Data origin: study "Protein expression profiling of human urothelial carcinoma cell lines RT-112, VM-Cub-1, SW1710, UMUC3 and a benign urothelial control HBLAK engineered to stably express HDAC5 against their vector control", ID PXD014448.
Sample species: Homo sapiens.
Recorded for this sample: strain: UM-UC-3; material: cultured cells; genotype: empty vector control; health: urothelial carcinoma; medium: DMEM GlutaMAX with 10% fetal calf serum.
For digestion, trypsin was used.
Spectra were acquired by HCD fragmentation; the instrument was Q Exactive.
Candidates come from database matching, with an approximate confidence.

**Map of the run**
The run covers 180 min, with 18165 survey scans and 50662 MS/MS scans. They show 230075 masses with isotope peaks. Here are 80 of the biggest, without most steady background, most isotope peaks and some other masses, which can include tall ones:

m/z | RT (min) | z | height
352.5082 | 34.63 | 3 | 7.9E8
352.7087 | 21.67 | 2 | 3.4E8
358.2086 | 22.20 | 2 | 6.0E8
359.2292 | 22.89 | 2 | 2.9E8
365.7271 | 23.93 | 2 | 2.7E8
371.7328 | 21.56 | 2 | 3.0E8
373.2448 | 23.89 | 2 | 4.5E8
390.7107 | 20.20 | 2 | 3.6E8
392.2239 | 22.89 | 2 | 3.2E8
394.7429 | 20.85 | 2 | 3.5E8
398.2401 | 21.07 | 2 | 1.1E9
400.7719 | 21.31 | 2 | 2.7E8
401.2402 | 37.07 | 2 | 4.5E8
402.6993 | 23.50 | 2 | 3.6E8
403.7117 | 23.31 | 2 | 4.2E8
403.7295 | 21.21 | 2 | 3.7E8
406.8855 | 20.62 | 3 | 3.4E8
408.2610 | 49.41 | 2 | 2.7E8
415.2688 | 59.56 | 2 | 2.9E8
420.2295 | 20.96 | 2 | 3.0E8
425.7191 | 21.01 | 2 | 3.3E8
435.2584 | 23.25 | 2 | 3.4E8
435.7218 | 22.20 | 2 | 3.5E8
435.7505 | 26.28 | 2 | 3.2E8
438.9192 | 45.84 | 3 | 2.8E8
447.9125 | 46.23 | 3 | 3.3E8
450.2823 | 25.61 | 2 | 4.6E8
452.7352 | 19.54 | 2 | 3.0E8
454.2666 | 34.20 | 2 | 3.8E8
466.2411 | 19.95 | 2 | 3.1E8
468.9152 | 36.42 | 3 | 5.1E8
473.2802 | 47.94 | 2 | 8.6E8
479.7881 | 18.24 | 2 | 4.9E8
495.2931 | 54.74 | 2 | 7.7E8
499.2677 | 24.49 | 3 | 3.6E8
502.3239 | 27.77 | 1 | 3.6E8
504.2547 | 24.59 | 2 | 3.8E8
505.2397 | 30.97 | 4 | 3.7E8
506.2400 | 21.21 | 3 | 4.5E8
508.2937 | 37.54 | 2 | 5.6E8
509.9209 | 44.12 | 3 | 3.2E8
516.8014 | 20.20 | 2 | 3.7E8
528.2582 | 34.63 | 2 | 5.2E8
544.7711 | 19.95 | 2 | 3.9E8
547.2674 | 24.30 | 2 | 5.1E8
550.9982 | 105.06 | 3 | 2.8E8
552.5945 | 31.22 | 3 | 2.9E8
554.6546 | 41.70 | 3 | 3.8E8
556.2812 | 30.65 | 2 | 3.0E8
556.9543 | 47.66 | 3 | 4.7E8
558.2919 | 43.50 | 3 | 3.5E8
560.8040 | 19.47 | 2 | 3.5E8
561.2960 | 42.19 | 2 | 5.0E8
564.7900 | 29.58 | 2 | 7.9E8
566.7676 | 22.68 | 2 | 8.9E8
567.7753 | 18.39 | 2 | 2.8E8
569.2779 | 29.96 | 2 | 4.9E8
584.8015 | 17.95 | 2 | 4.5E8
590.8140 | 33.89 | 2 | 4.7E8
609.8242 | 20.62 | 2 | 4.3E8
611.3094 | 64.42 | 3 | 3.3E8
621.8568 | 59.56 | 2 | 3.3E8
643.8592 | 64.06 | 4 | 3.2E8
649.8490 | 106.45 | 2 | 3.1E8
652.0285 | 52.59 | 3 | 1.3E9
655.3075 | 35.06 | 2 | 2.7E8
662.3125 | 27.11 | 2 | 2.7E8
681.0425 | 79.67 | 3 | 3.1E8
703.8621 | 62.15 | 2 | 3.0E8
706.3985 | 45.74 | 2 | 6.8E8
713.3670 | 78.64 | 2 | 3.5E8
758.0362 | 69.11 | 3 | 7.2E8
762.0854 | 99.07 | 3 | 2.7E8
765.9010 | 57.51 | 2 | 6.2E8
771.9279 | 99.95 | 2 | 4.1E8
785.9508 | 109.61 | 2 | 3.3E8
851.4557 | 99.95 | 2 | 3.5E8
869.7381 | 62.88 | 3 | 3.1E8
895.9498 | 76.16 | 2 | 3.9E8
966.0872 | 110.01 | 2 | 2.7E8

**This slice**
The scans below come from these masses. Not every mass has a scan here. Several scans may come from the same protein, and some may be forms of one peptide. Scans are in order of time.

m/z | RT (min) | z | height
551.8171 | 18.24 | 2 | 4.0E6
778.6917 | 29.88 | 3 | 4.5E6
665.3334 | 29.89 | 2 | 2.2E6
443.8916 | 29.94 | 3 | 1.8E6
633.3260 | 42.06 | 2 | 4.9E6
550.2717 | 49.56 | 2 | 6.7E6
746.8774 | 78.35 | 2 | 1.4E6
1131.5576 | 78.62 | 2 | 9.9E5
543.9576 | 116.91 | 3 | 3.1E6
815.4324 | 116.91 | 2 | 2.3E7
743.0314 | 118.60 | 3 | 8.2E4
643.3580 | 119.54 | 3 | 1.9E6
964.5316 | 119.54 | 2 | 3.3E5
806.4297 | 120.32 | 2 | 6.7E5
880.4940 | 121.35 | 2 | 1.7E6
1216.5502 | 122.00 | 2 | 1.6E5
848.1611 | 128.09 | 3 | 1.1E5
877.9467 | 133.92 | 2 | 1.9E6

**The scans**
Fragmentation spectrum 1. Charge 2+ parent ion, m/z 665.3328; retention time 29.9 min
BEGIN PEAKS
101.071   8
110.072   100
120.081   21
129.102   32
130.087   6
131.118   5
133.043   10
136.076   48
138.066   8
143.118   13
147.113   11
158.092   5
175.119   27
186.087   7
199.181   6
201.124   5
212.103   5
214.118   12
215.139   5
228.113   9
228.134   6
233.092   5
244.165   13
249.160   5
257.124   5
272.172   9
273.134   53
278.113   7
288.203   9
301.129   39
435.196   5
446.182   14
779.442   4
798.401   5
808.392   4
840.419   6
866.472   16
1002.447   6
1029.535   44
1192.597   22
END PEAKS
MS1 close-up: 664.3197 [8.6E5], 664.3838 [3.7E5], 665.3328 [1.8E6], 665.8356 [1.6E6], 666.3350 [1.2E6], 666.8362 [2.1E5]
Assignment: HYYSITINYR
P(correct): 99%
Matched peaks:
- 110.072: imm. H
- 136.076: imm. Y
- 158.092: y1-NH3
- 175.119: y1
- 201.124: int SI
- 215.139: int IT
- 228.134: int IN
- 273.134: a2
- 278.113: int NY
- 301.129: b2
- 435.196: y3-NH3
- 446.182: b3-H2O
- 779.442: y6
- 866.472: y7
- 1029.535: y8
- 1192.597: y9

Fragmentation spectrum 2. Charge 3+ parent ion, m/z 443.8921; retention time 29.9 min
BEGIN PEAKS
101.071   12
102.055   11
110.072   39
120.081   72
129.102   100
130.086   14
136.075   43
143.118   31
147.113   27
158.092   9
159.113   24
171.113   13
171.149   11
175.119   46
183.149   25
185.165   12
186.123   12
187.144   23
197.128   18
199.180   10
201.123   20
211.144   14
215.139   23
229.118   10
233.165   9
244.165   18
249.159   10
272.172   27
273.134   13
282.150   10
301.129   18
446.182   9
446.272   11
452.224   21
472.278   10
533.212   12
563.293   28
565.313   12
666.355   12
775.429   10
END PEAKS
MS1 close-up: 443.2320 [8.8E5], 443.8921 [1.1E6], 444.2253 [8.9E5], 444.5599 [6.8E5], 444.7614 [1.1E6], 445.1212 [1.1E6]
Assignment: HYYSITINYR
P(correct): 99%
Matched peaks:
- 110.072: imm. H
- 136.075: imm. Y
- 158.092: y1-NH3
- 175.119: y1
- 273.134: a2
- 301.129: b2
- 446.182: b3-H2O
- 452.224: y3
- 533.212: b4-H2O
- 565.313: y4
- 666.355: y5

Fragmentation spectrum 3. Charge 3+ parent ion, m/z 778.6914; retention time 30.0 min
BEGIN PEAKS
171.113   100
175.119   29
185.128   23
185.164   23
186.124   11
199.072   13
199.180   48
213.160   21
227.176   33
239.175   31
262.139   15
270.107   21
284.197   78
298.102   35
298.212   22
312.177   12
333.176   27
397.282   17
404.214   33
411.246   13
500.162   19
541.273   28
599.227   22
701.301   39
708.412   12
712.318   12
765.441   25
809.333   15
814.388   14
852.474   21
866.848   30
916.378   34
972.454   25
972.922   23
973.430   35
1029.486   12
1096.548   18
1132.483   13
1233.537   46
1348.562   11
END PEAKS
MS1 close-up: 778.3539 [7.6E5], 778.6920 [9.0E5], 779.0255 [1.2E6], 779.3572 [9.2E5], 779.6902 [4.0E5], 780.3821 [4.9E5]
Assignment: no confident match

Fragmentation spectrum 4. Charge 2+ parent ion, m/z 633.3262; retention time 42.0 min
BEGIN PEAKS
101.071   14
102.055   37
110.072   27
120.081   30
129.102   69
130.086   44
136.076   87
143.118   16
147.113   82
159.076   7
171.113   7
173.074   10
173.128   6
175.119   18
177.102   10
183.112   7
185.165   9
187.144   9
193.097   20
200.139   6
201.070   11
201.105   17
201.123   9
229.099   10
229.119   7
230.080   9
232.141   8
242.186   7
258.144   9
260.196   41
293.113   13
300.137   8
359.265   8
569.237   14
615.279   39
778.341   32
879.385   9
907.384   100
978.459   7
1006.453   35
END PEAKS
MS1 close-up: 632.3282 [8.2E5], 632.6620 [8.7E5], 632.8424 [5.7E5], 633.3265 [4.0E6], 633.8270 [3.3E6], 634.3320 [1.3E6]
Assignment: M(ox)VVES(-h2o)AYEVIK
P(correct): 30%
Other candidates: M(ox)VVESAYE(-h2o)VIK, probability 30%; M(ox)VVE(-h2o)SAYEVIK, probability 25%
The site of the modification is ambiguous.
Matched peaks for the first candidate:
- 102.055: imm. E
- 129.102: y1-H2O
- 130.086: y1-NH3
- 136.076: imm. Y
- 147.113: y1
- 183.112: b2-CH4SO
- 201.123: int VE-CO
- 229.099: b2-H2O
- 229.119: int VE
- 242.186: y2-H2O
- 260.196: y2
- 293.113: int YE
- 359.265: y3
- 615.279: b6
- 778.341: b7
- 879.385: a8
- 907.384: b8
- 978.459: a9
- 1006.453: b9

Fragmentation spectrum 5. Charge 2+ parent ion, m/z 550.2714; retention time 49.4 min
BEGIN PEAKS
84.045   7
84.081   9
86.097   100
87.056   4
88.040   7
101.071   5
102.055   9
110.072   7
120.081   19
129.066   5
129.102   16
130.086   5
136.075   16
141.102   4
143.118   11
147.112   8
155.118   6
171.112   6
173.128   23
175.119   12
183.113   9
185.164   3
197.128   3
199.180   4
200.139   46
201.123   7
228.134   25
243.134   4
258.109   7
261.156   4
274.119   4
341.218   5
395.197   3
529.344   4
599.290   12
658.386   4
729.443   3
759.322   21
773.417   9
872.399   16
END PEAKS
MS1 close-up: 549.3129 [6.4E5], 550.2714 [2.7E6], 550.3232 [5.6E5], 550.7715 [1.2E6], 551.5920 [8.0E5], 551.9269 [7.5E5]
Assignment: NLLC(cam)GFYGR
P(correct): 99%
Matched peaks:
- 86.097: imm. L/I
- 87.056: a1
- 120.081: imm. F
- 136.075: imm. Y
- 175.119: y1
- 200.139: a2
- 228.134: b2
- 274.119: int LC(cam)
- 341.218: b3
- 395.197: y3
- 599.290: y5
- 759.322: y6
- 872.399: y7

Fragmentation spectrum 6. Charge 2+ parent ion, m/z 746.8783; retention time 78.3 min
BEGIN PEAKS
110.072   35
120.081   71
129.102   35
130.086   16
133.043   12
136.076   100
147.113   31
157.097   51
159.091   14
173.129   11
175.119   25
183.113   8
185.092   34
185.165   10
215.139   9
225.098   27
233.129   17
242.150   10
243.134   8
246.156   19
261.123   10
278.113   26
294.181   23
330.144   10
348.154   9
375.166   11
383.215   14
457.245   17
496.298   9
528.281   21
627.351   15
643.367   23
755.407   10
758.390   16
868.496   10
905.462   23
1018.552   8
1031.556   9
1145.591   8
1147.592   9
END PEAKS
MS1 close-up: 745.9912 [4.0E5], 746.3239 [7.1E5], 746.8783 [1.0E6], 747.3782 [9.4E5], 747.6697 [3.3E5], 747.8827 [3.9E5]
Assignment: SPYNYLQVAYFK
P(correct): 99%
Matched peaks:
- 120.081: imm. F
- 129.102: y1-H2O
- 130.086: y1-NH3
- 136.076: imm. Y
- 147.113: y1
- 157.097: a2
- 185.092: b2
- 233.129: int PY-CO
- 242.150: int LQ
- 261.123: int PY
- 278.113: int YN
- 294.181: y2
- 330.144: b3-H2O
- 348.154: b3
- 375.166: int PYN
- 457.245: y3
- 528.281: y4
- 627.351: y5
- 755.407: y6
- 868.496: y7
- 1031.556: y8
- 1145.591: y9

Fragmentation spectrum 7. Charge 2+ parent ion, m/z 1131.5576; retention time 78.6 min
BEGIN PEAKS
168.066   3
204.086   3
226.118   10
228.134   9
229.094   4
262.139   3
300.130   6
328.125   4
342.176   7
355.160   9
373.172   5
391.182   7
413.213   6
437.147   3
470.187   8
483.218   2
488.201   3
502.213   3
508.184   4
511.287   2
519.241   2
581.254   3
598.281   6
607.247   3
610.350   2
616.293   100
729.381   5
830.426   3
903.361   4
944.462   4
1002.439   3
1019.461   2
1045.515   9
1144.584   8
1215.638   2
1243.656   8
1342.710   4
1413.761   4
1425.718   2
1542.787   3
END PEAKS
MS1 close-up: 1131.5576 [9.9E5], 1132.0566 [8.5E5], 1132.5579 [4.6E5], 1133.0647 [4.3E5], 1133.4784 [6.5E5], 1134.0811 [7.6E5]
Assignment: INNAC(cam)FEAVVVTNTIPQEDK
P(correct): 99%
Matched peaks:
- 226.118: int PQ
- 228.134: b2
- 229.094: int NN
- 262.139: y2
- 300.130: int NNA
- 342.176: b3
- 355.160: int PQE
- 373.172: y3-H2O
- 391.182: y3
- 413.213: b4
- 437.147: int C(cam)FE
- 470.187: int PQED
- 502.213: y4-NH3
- 508.184: int AC(cam)FE
- 519.241: y4
- 598.281: y5-H2O
- 616.293: y5
- 729.381: y6
- 830.426: y7
- 903.361: b8-NH3
- 944.462: y8
- 1002.439: b9-NH3
- 1019.461: b9
- 1045.515: y9
- 1144.584: y10
- 1243.656: y11
- 1342.710: y12
- 1413.761: y13
- 1542.787: y14

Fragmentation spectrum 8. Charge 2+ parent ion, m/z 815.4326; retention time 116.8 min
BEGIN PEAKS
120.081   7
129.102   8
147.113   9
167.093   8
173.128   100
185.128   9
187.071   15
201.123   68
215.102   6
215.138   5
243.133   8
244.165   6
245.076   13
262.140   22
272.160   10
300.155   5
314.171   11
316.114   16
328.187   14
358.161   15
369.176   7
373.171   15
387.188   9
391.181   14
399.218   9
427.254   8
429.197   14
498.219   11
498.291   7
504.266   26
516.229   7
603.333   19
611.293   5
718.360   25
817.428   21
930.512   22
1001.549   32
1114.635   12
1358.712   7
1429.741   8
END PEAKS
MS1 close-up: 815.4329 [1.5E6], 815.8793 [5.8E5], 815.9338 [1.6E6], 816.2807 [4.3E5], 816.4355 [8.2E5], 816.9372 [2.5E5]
Assignment: SLADELALVDVLEDK
P(correct): 99%
Matched peaks:
- 129.102: y1-H2O
- 147.113: y1
- 173.128: a2
- 185.128: int LA
- 187.071: int AD
- 201.123: b2
- 215.102: int VD
- 215.138: int EL-CO
- 243.133: int EL
- 244.165: a3
- 245.076: int DE
- 262.140: y2
- 272.160: b3
- 300.155: int LAD
- 314.171: int ELA
- 316.114: int ADE
- 328.187: int LVD
- 358.161: int DEL
- 369.176: b4-H2O
- 373.171: y3-H2O
- 387.188: b4
- 391.181: y3
- 427.254: int ELAL
- 429.197: int LADE
- 498.219: b5-H2O
- 504.266: y4
- 516.229: b5
- 603.333: y5
- 718.360: y6
- 817.428: y7
- 930.512: y8
- 1001.549: y9
- 1114.635: y10
- 1358.712: y12
- 1429.741: y13

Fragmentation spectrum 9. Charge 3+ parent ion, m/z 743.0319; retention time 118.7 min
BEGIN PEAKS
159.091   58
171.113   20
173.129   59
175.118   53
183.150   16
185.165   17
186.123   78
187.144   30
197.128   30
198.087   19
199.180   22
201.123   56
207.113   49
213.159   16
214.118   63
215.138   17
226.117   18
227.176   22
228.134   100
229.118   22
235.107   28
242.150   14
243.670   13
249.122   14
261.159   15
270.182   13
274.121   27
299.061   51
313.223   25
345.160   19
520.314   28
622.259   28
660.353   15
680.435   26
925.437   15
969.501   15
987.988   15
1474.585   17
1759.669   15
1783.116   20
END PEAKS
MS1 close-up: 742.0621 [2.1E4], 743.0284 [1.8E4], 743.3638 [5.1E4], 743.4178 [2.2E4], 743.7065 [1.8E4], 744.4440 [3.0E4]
Assignment: LGGLVTVLC(cam)FFFNHGEC(cam)TR
P(correct): 90%
Matched peaks:
- 171.113: b2
- 175.118: y1
- 228.134: b3
- 270.182: int GLV
- 274.121: y4-H2O++
- 622.259: y5
- 1474.585: y11

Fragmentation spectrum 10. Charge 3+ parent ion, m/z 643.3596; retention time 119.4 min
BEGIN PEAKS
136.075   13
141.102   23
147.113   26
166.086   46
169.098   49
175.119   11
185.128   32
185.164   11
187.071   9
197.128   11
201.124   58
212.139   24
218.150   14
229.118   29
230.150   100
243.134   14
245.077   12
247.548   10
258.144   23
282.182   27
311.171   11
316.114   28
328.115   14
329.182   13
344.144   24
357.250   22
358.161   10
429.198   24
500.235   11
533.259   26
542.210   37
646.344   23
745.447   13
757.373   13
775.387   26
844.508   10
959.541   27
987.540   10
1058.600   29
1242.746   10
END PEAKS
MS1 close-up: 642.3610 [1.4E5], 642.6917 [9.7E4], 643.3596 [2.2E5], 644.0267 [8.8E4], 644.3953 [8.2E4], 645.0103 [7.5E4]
Assignment: (cam)-SLADELALVDVLEDKLK
P(correct): 65%
Matched peaks:
- 147.113: y1
- 230.150: a2
- 258.144: b2
- 311.171: b3-H2O
- 316.114: int ADE
- 329.182: b3
- 358.161: int DEL
- 429.198: int LADE
- 745.447: y6
- 757.373: b7
- 844.508: y7
- 959.541: y8
- 1058.600: y9
- 1242.746: y11

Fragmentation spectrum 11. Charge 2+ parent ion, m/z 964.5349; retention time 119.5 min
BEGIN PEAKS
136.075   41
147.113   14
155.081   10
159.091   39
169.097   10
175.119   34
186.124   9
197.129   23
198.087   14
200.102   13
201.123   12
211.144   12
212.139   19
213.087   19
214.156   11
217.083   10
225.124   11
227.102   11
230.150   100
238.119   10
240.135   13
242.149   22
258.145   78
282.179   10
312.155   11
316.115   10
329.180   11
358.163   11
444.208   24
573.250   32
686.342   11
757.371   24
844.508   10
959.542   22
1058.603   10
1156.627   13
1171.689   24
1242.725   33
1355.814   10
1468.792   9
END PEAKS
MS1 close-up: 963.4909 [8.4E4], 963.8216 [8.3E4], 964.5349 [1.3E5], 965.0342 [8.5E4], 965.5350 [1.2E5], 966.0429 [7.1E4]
Assignment: (cam)-SLADELALVDVLEDKLK
P(correct): 70%
Matched peaks:
- 147.113: y1
- 230.150: a2
- 240.135: b2-H2O
- 258.145: b2
- 316.115: int ADE
- 329.180: b3
- 358.163: int DEL
- 444.208: b4
- 573.250: b5
- 686.342: b6
- 757.371: b7
- 844.508: y7
- 959.542: y8
- 1058.603: y9
- 1171.689: y10
- 1242.725: y11
- 1355.814: y12

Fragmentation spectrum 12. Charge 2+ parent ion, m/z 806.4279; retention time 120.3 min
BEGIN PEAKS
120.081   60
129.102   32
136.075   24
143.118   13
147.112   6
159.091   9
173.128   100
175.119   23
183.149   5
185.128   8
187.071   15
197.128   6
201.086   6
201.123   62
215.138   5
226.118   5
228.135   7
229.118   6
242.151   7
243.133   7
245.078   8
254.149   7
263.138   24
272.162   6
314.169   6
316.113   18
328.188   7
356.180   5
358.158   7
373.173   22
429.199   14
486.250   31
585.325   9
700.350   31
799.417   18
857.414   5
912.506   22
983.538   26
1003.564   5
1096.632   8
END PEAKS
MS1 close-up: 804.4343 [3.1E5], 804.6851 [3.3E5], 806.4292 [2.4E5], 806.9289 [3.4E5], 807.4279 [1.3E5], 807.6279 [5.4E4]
Relative to scan 8, the neutral mass is about 18.01 Da lighter. Recurring here: that scan's b2, b3 and y1. Shifted by that mass: scan 8's y3 to 373.173, y4 to 486.250, y5 to 585.325, y7 to 799.417, y9 to 983.538.
Assignment: SLADELALVDVLED(-h2o)K
P(correct): 80%
Other candidates: SLADELALVDVLE(-h2o)DK, probability 10%
The site of the modification is ambiguous.
Matched peaks for the first candidate:
- 129.102: y1-H2O
- 147.112: y1
- 173.128: a2
- 185.128: int LA
- 187.071: int AD
- 201.123: b2
- 215.138: int EL-CO
- 226.118: y2-H2O
- 243.133: int EL
- 245.078: int DE
- 254.149: b3-H2O
- 272.162: b3
- 314.169: int ELA
- 316.113: int ADE
- 328.188: int LVD
- 358.158: int DEL
- 373.173: y3
- 429.199: int LADE
- 486.250: y4
- 585.325: y5
- 700.350: b7
- 799.417: y7
- 912.506: b9
- 983.538: y9
- 1096.632: y10

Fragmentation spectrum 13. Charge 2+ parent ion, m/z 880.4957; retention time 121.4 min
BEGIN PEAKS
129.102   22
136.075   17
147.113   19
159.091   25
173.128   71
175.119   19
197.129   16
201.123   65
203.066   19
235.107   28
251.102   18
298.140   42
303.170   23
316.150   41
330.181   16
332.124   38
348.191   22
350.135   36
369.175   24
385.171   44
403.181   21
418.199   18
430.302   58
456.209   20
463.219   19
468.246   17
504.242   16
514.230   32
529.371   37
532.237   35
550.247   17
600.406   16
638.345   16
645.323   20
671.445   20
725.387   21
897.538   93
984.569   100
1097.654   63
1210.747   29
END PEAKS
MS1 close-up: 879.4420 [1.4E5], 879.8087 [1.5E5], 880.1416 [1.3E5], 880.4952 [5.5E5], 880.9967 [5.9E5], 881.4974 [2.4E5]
Assignment: SLDSFLLSPEAAVGLLK
P(correct): 99%
Matched peaks:
- 129.102: y1-H2O
- 147.113: y1
- 173.128: a2
- 201.123: b2
- 203.066: int DS
- 235.107: int SF
- 298.140: b3-H2O
- 316.150: b3
- 330.181: int SFL-H2O
- 332.124: int DSF-H2O
- 348.191: int SFL
- 350.135: int DSF
- 369.175: int PEAA
- 385.171: b4-H2O
- 403.181: b4
- 430.302: y4
- 463.219: int LDSF
- 468.246: int PEAAV
- 529.371: y5
- 532.237: b5-H2O
- 550.247: b5
- 600.406: y6
- 645.323: b6-H2O
- 671.445: y7
- 897.538: y9
- 984.569: y10
- 1097.654: y11
- 1210.747: y12

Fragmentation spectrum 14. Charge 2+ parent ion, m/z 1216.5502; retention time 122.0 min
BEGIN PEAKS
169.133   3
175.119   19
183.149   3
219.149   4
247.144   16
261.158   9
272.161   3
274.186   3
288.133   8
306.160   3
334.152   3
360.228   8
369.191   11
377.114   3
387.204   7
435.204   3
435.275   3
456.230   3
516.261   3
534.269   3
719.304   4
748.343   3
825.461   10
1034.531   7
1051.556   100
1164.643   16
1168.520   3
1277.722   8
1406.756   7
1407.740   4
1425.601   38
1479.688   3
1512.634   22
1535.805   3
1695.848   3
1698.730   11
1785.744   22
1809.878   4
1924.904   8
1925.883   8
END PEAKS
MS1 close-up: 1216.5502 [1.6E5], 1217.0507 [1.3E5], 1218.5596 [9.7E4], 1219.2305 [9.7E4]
Assignment: VTWFISWSPC(cam)FSWGC(cam)AGEVR
P(correct): 99%
Matched peaks:
- 175.119: y1
- 274.186: y2
- 369.191: b3-H2O
- 387.204: b3
- 435.204: int TWF
- 516.261: b4-H2O
- 534.269: b4
- 748.343: y7
- 1168.520: y10
- 1425.601: y12
- 1512.634: y13
- 1698.730: y14
- 1785.744: y15

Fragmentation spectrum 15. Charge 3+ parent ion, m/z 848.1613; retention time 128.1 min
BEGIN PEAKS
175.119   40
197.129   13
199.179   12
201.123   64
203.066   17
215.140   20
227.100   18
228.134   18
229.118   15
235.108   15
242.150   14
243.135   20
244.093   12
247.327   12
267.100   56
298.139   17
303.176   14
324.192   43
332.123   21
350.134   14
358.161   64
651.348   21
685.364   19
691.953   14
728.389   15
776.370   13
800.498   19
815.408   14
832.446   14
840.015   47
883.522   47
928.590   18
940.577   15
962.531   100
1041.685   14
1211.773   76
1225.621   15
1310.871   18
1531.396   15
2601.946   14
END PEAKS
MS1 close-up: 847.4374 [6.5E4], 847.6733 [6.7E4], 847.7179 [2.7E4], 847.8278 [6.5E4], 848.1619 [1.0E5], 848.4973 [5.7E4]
Assignment: SLDSFLLSPEAAVGLLKGTALVLAR with an M+1 precursor
P(correct): 90%
Matched peaks:
- 175.119: y1
- 201.123: b2
- 228.134: int AVG
- 242.150: int AAV
- 298.139: b3-H2O
- 332.123: int DSF-H2O
- 350.134: int DSF
- 800.498: y8
- 840.015: y17++
- 883.522: y18++
- 928.590: y9
- 1041.685: y10
- 1211.773: y12
- 1310.871: y13

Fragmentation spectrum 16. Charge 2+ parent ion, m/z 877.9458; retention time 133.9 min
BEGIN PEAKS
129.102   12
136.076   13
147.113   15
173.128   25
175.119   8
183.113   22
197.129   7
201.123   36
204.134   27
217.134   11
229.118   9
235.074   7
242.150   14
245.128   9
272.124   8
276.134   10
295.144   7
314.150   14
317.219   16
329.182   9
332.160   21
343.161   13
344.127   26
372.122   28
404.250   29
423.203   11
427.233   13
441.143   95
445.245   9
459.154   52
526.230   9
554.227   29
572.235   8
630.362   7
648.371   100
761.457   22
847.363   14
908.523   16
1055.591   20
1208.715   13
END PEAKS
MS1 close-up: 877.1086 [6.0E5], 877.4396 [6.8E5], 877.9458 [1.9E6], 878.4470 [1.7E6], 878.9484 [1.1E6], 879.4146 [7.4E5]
Assignment: C(pyrocam)DISLQFFLPFSLGK
P(correct): 70%
Matched peaks:
- 129.102: y1-H2O
- 147.113: y1
- 173.128: int IS-CO
- 183.113: int IS-H2O
- 201.123: int IS
- 204.134: y2
- 217.134: int PF-CO
- 229.118: int DI
- 242.150: int LQ
- 245.128: int PF
- 276.134: int QF
- 295.144: int FF
- 314.150: int PFS-H2O
- 317.219: y3
- 329.182: int SLQ
- 332.160: int PFS
- 344.127: a3
- 372.122: b3
- 404.250: y4
- 423.203: int QFF
- 441.143: b4-H2O
- 445.245: int LPFS
- 459.154: b4
- 554.227: b5-H2O
- 572.235: b5
- 630.362: y6-H2O
- 648.371: y6
- 761.457: y7
- 847.363: b7
- 908.523: y8
- 1055.591: y9

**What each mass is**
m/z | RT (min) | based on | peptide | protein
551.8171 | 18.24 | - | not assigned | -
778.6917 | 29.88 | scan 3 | not assigned | -
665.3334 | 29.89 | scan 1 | HYYSITINYR | PSMD14
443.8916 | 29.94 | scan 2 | HYYSITINYR | PSMD14
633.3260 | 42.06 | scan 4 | M(ox)VVES(-h2o)AYEVIK (site uncertain) | LDHB
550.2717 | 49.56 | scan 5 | NLLC(cam)GFYGR | APOBEC3B (or a close relative)
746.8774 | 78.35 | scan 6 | SPYNYLQVAYFK | P3H1
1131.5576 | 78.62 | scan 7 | INNAC(cam)FEAVVVTNTIPQEDK | PRPS1
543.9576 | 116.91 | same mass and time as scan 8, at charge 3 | SLADELALVDVLEDK | LDHB
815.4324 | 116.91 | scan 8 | SLADELALVDVLEDK | LDHB
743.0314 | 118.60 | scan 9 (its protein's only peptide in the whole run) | LGGLVTVLC(cam)FFFNHGEC(cam)TR | DPY19L1 (rests on one peptide)
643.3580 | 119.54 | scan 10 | (cam)-SLADELALVDVLEDKLK (uncertain) | LDHB, if the peptide is right
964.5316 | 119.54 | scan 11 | (cam)-SLADELALVDVLEDKLK (uncertain) | LDHB, if the peptide is right
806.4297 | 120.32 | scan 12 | SLADELALVDVLED(-h2o)K (site uncertain) | LDHB
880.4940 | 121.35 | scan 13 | SLDSFLLSPEAAVGLLK | TNPO3
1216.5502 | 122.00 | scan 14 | VTWFISWSPC(cam)FSWGC(cam)AGEVR | APOBEC3B (or a close relative)
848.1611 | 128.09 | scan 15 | SLDSFLLSPEAAVGLLKGTALVLAR with an M+1 precursor | TNPO3
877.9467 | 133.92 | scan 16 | C(pyrocam)DISLQFFLPFSLGK (uncertain) | XRCC5, if the peptide is right

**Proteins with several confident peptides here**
- Scans 4, 8 and 12: 2 peptides of L-lactate dehydrogenase B chain (LDHB, P07195). These scans cover residues 44-58 and 234-244 of its 334 residues. Scans 10 and 11 may belong here too.
- Scans 5 and 14: 2 peptides of DNA dC->dU-editing enzyme APOBEC-3B (APOBEC3B, Q9UH17). These scans cover residues 244-252 and 275-294 of its 382 residues. Each could also come from a close relative.
- Scans 13 and 15: 2 peptides of Transportin-3 (TNPO3, Q9Y5L0). These scans cover residues 547-571 of its 923 residues.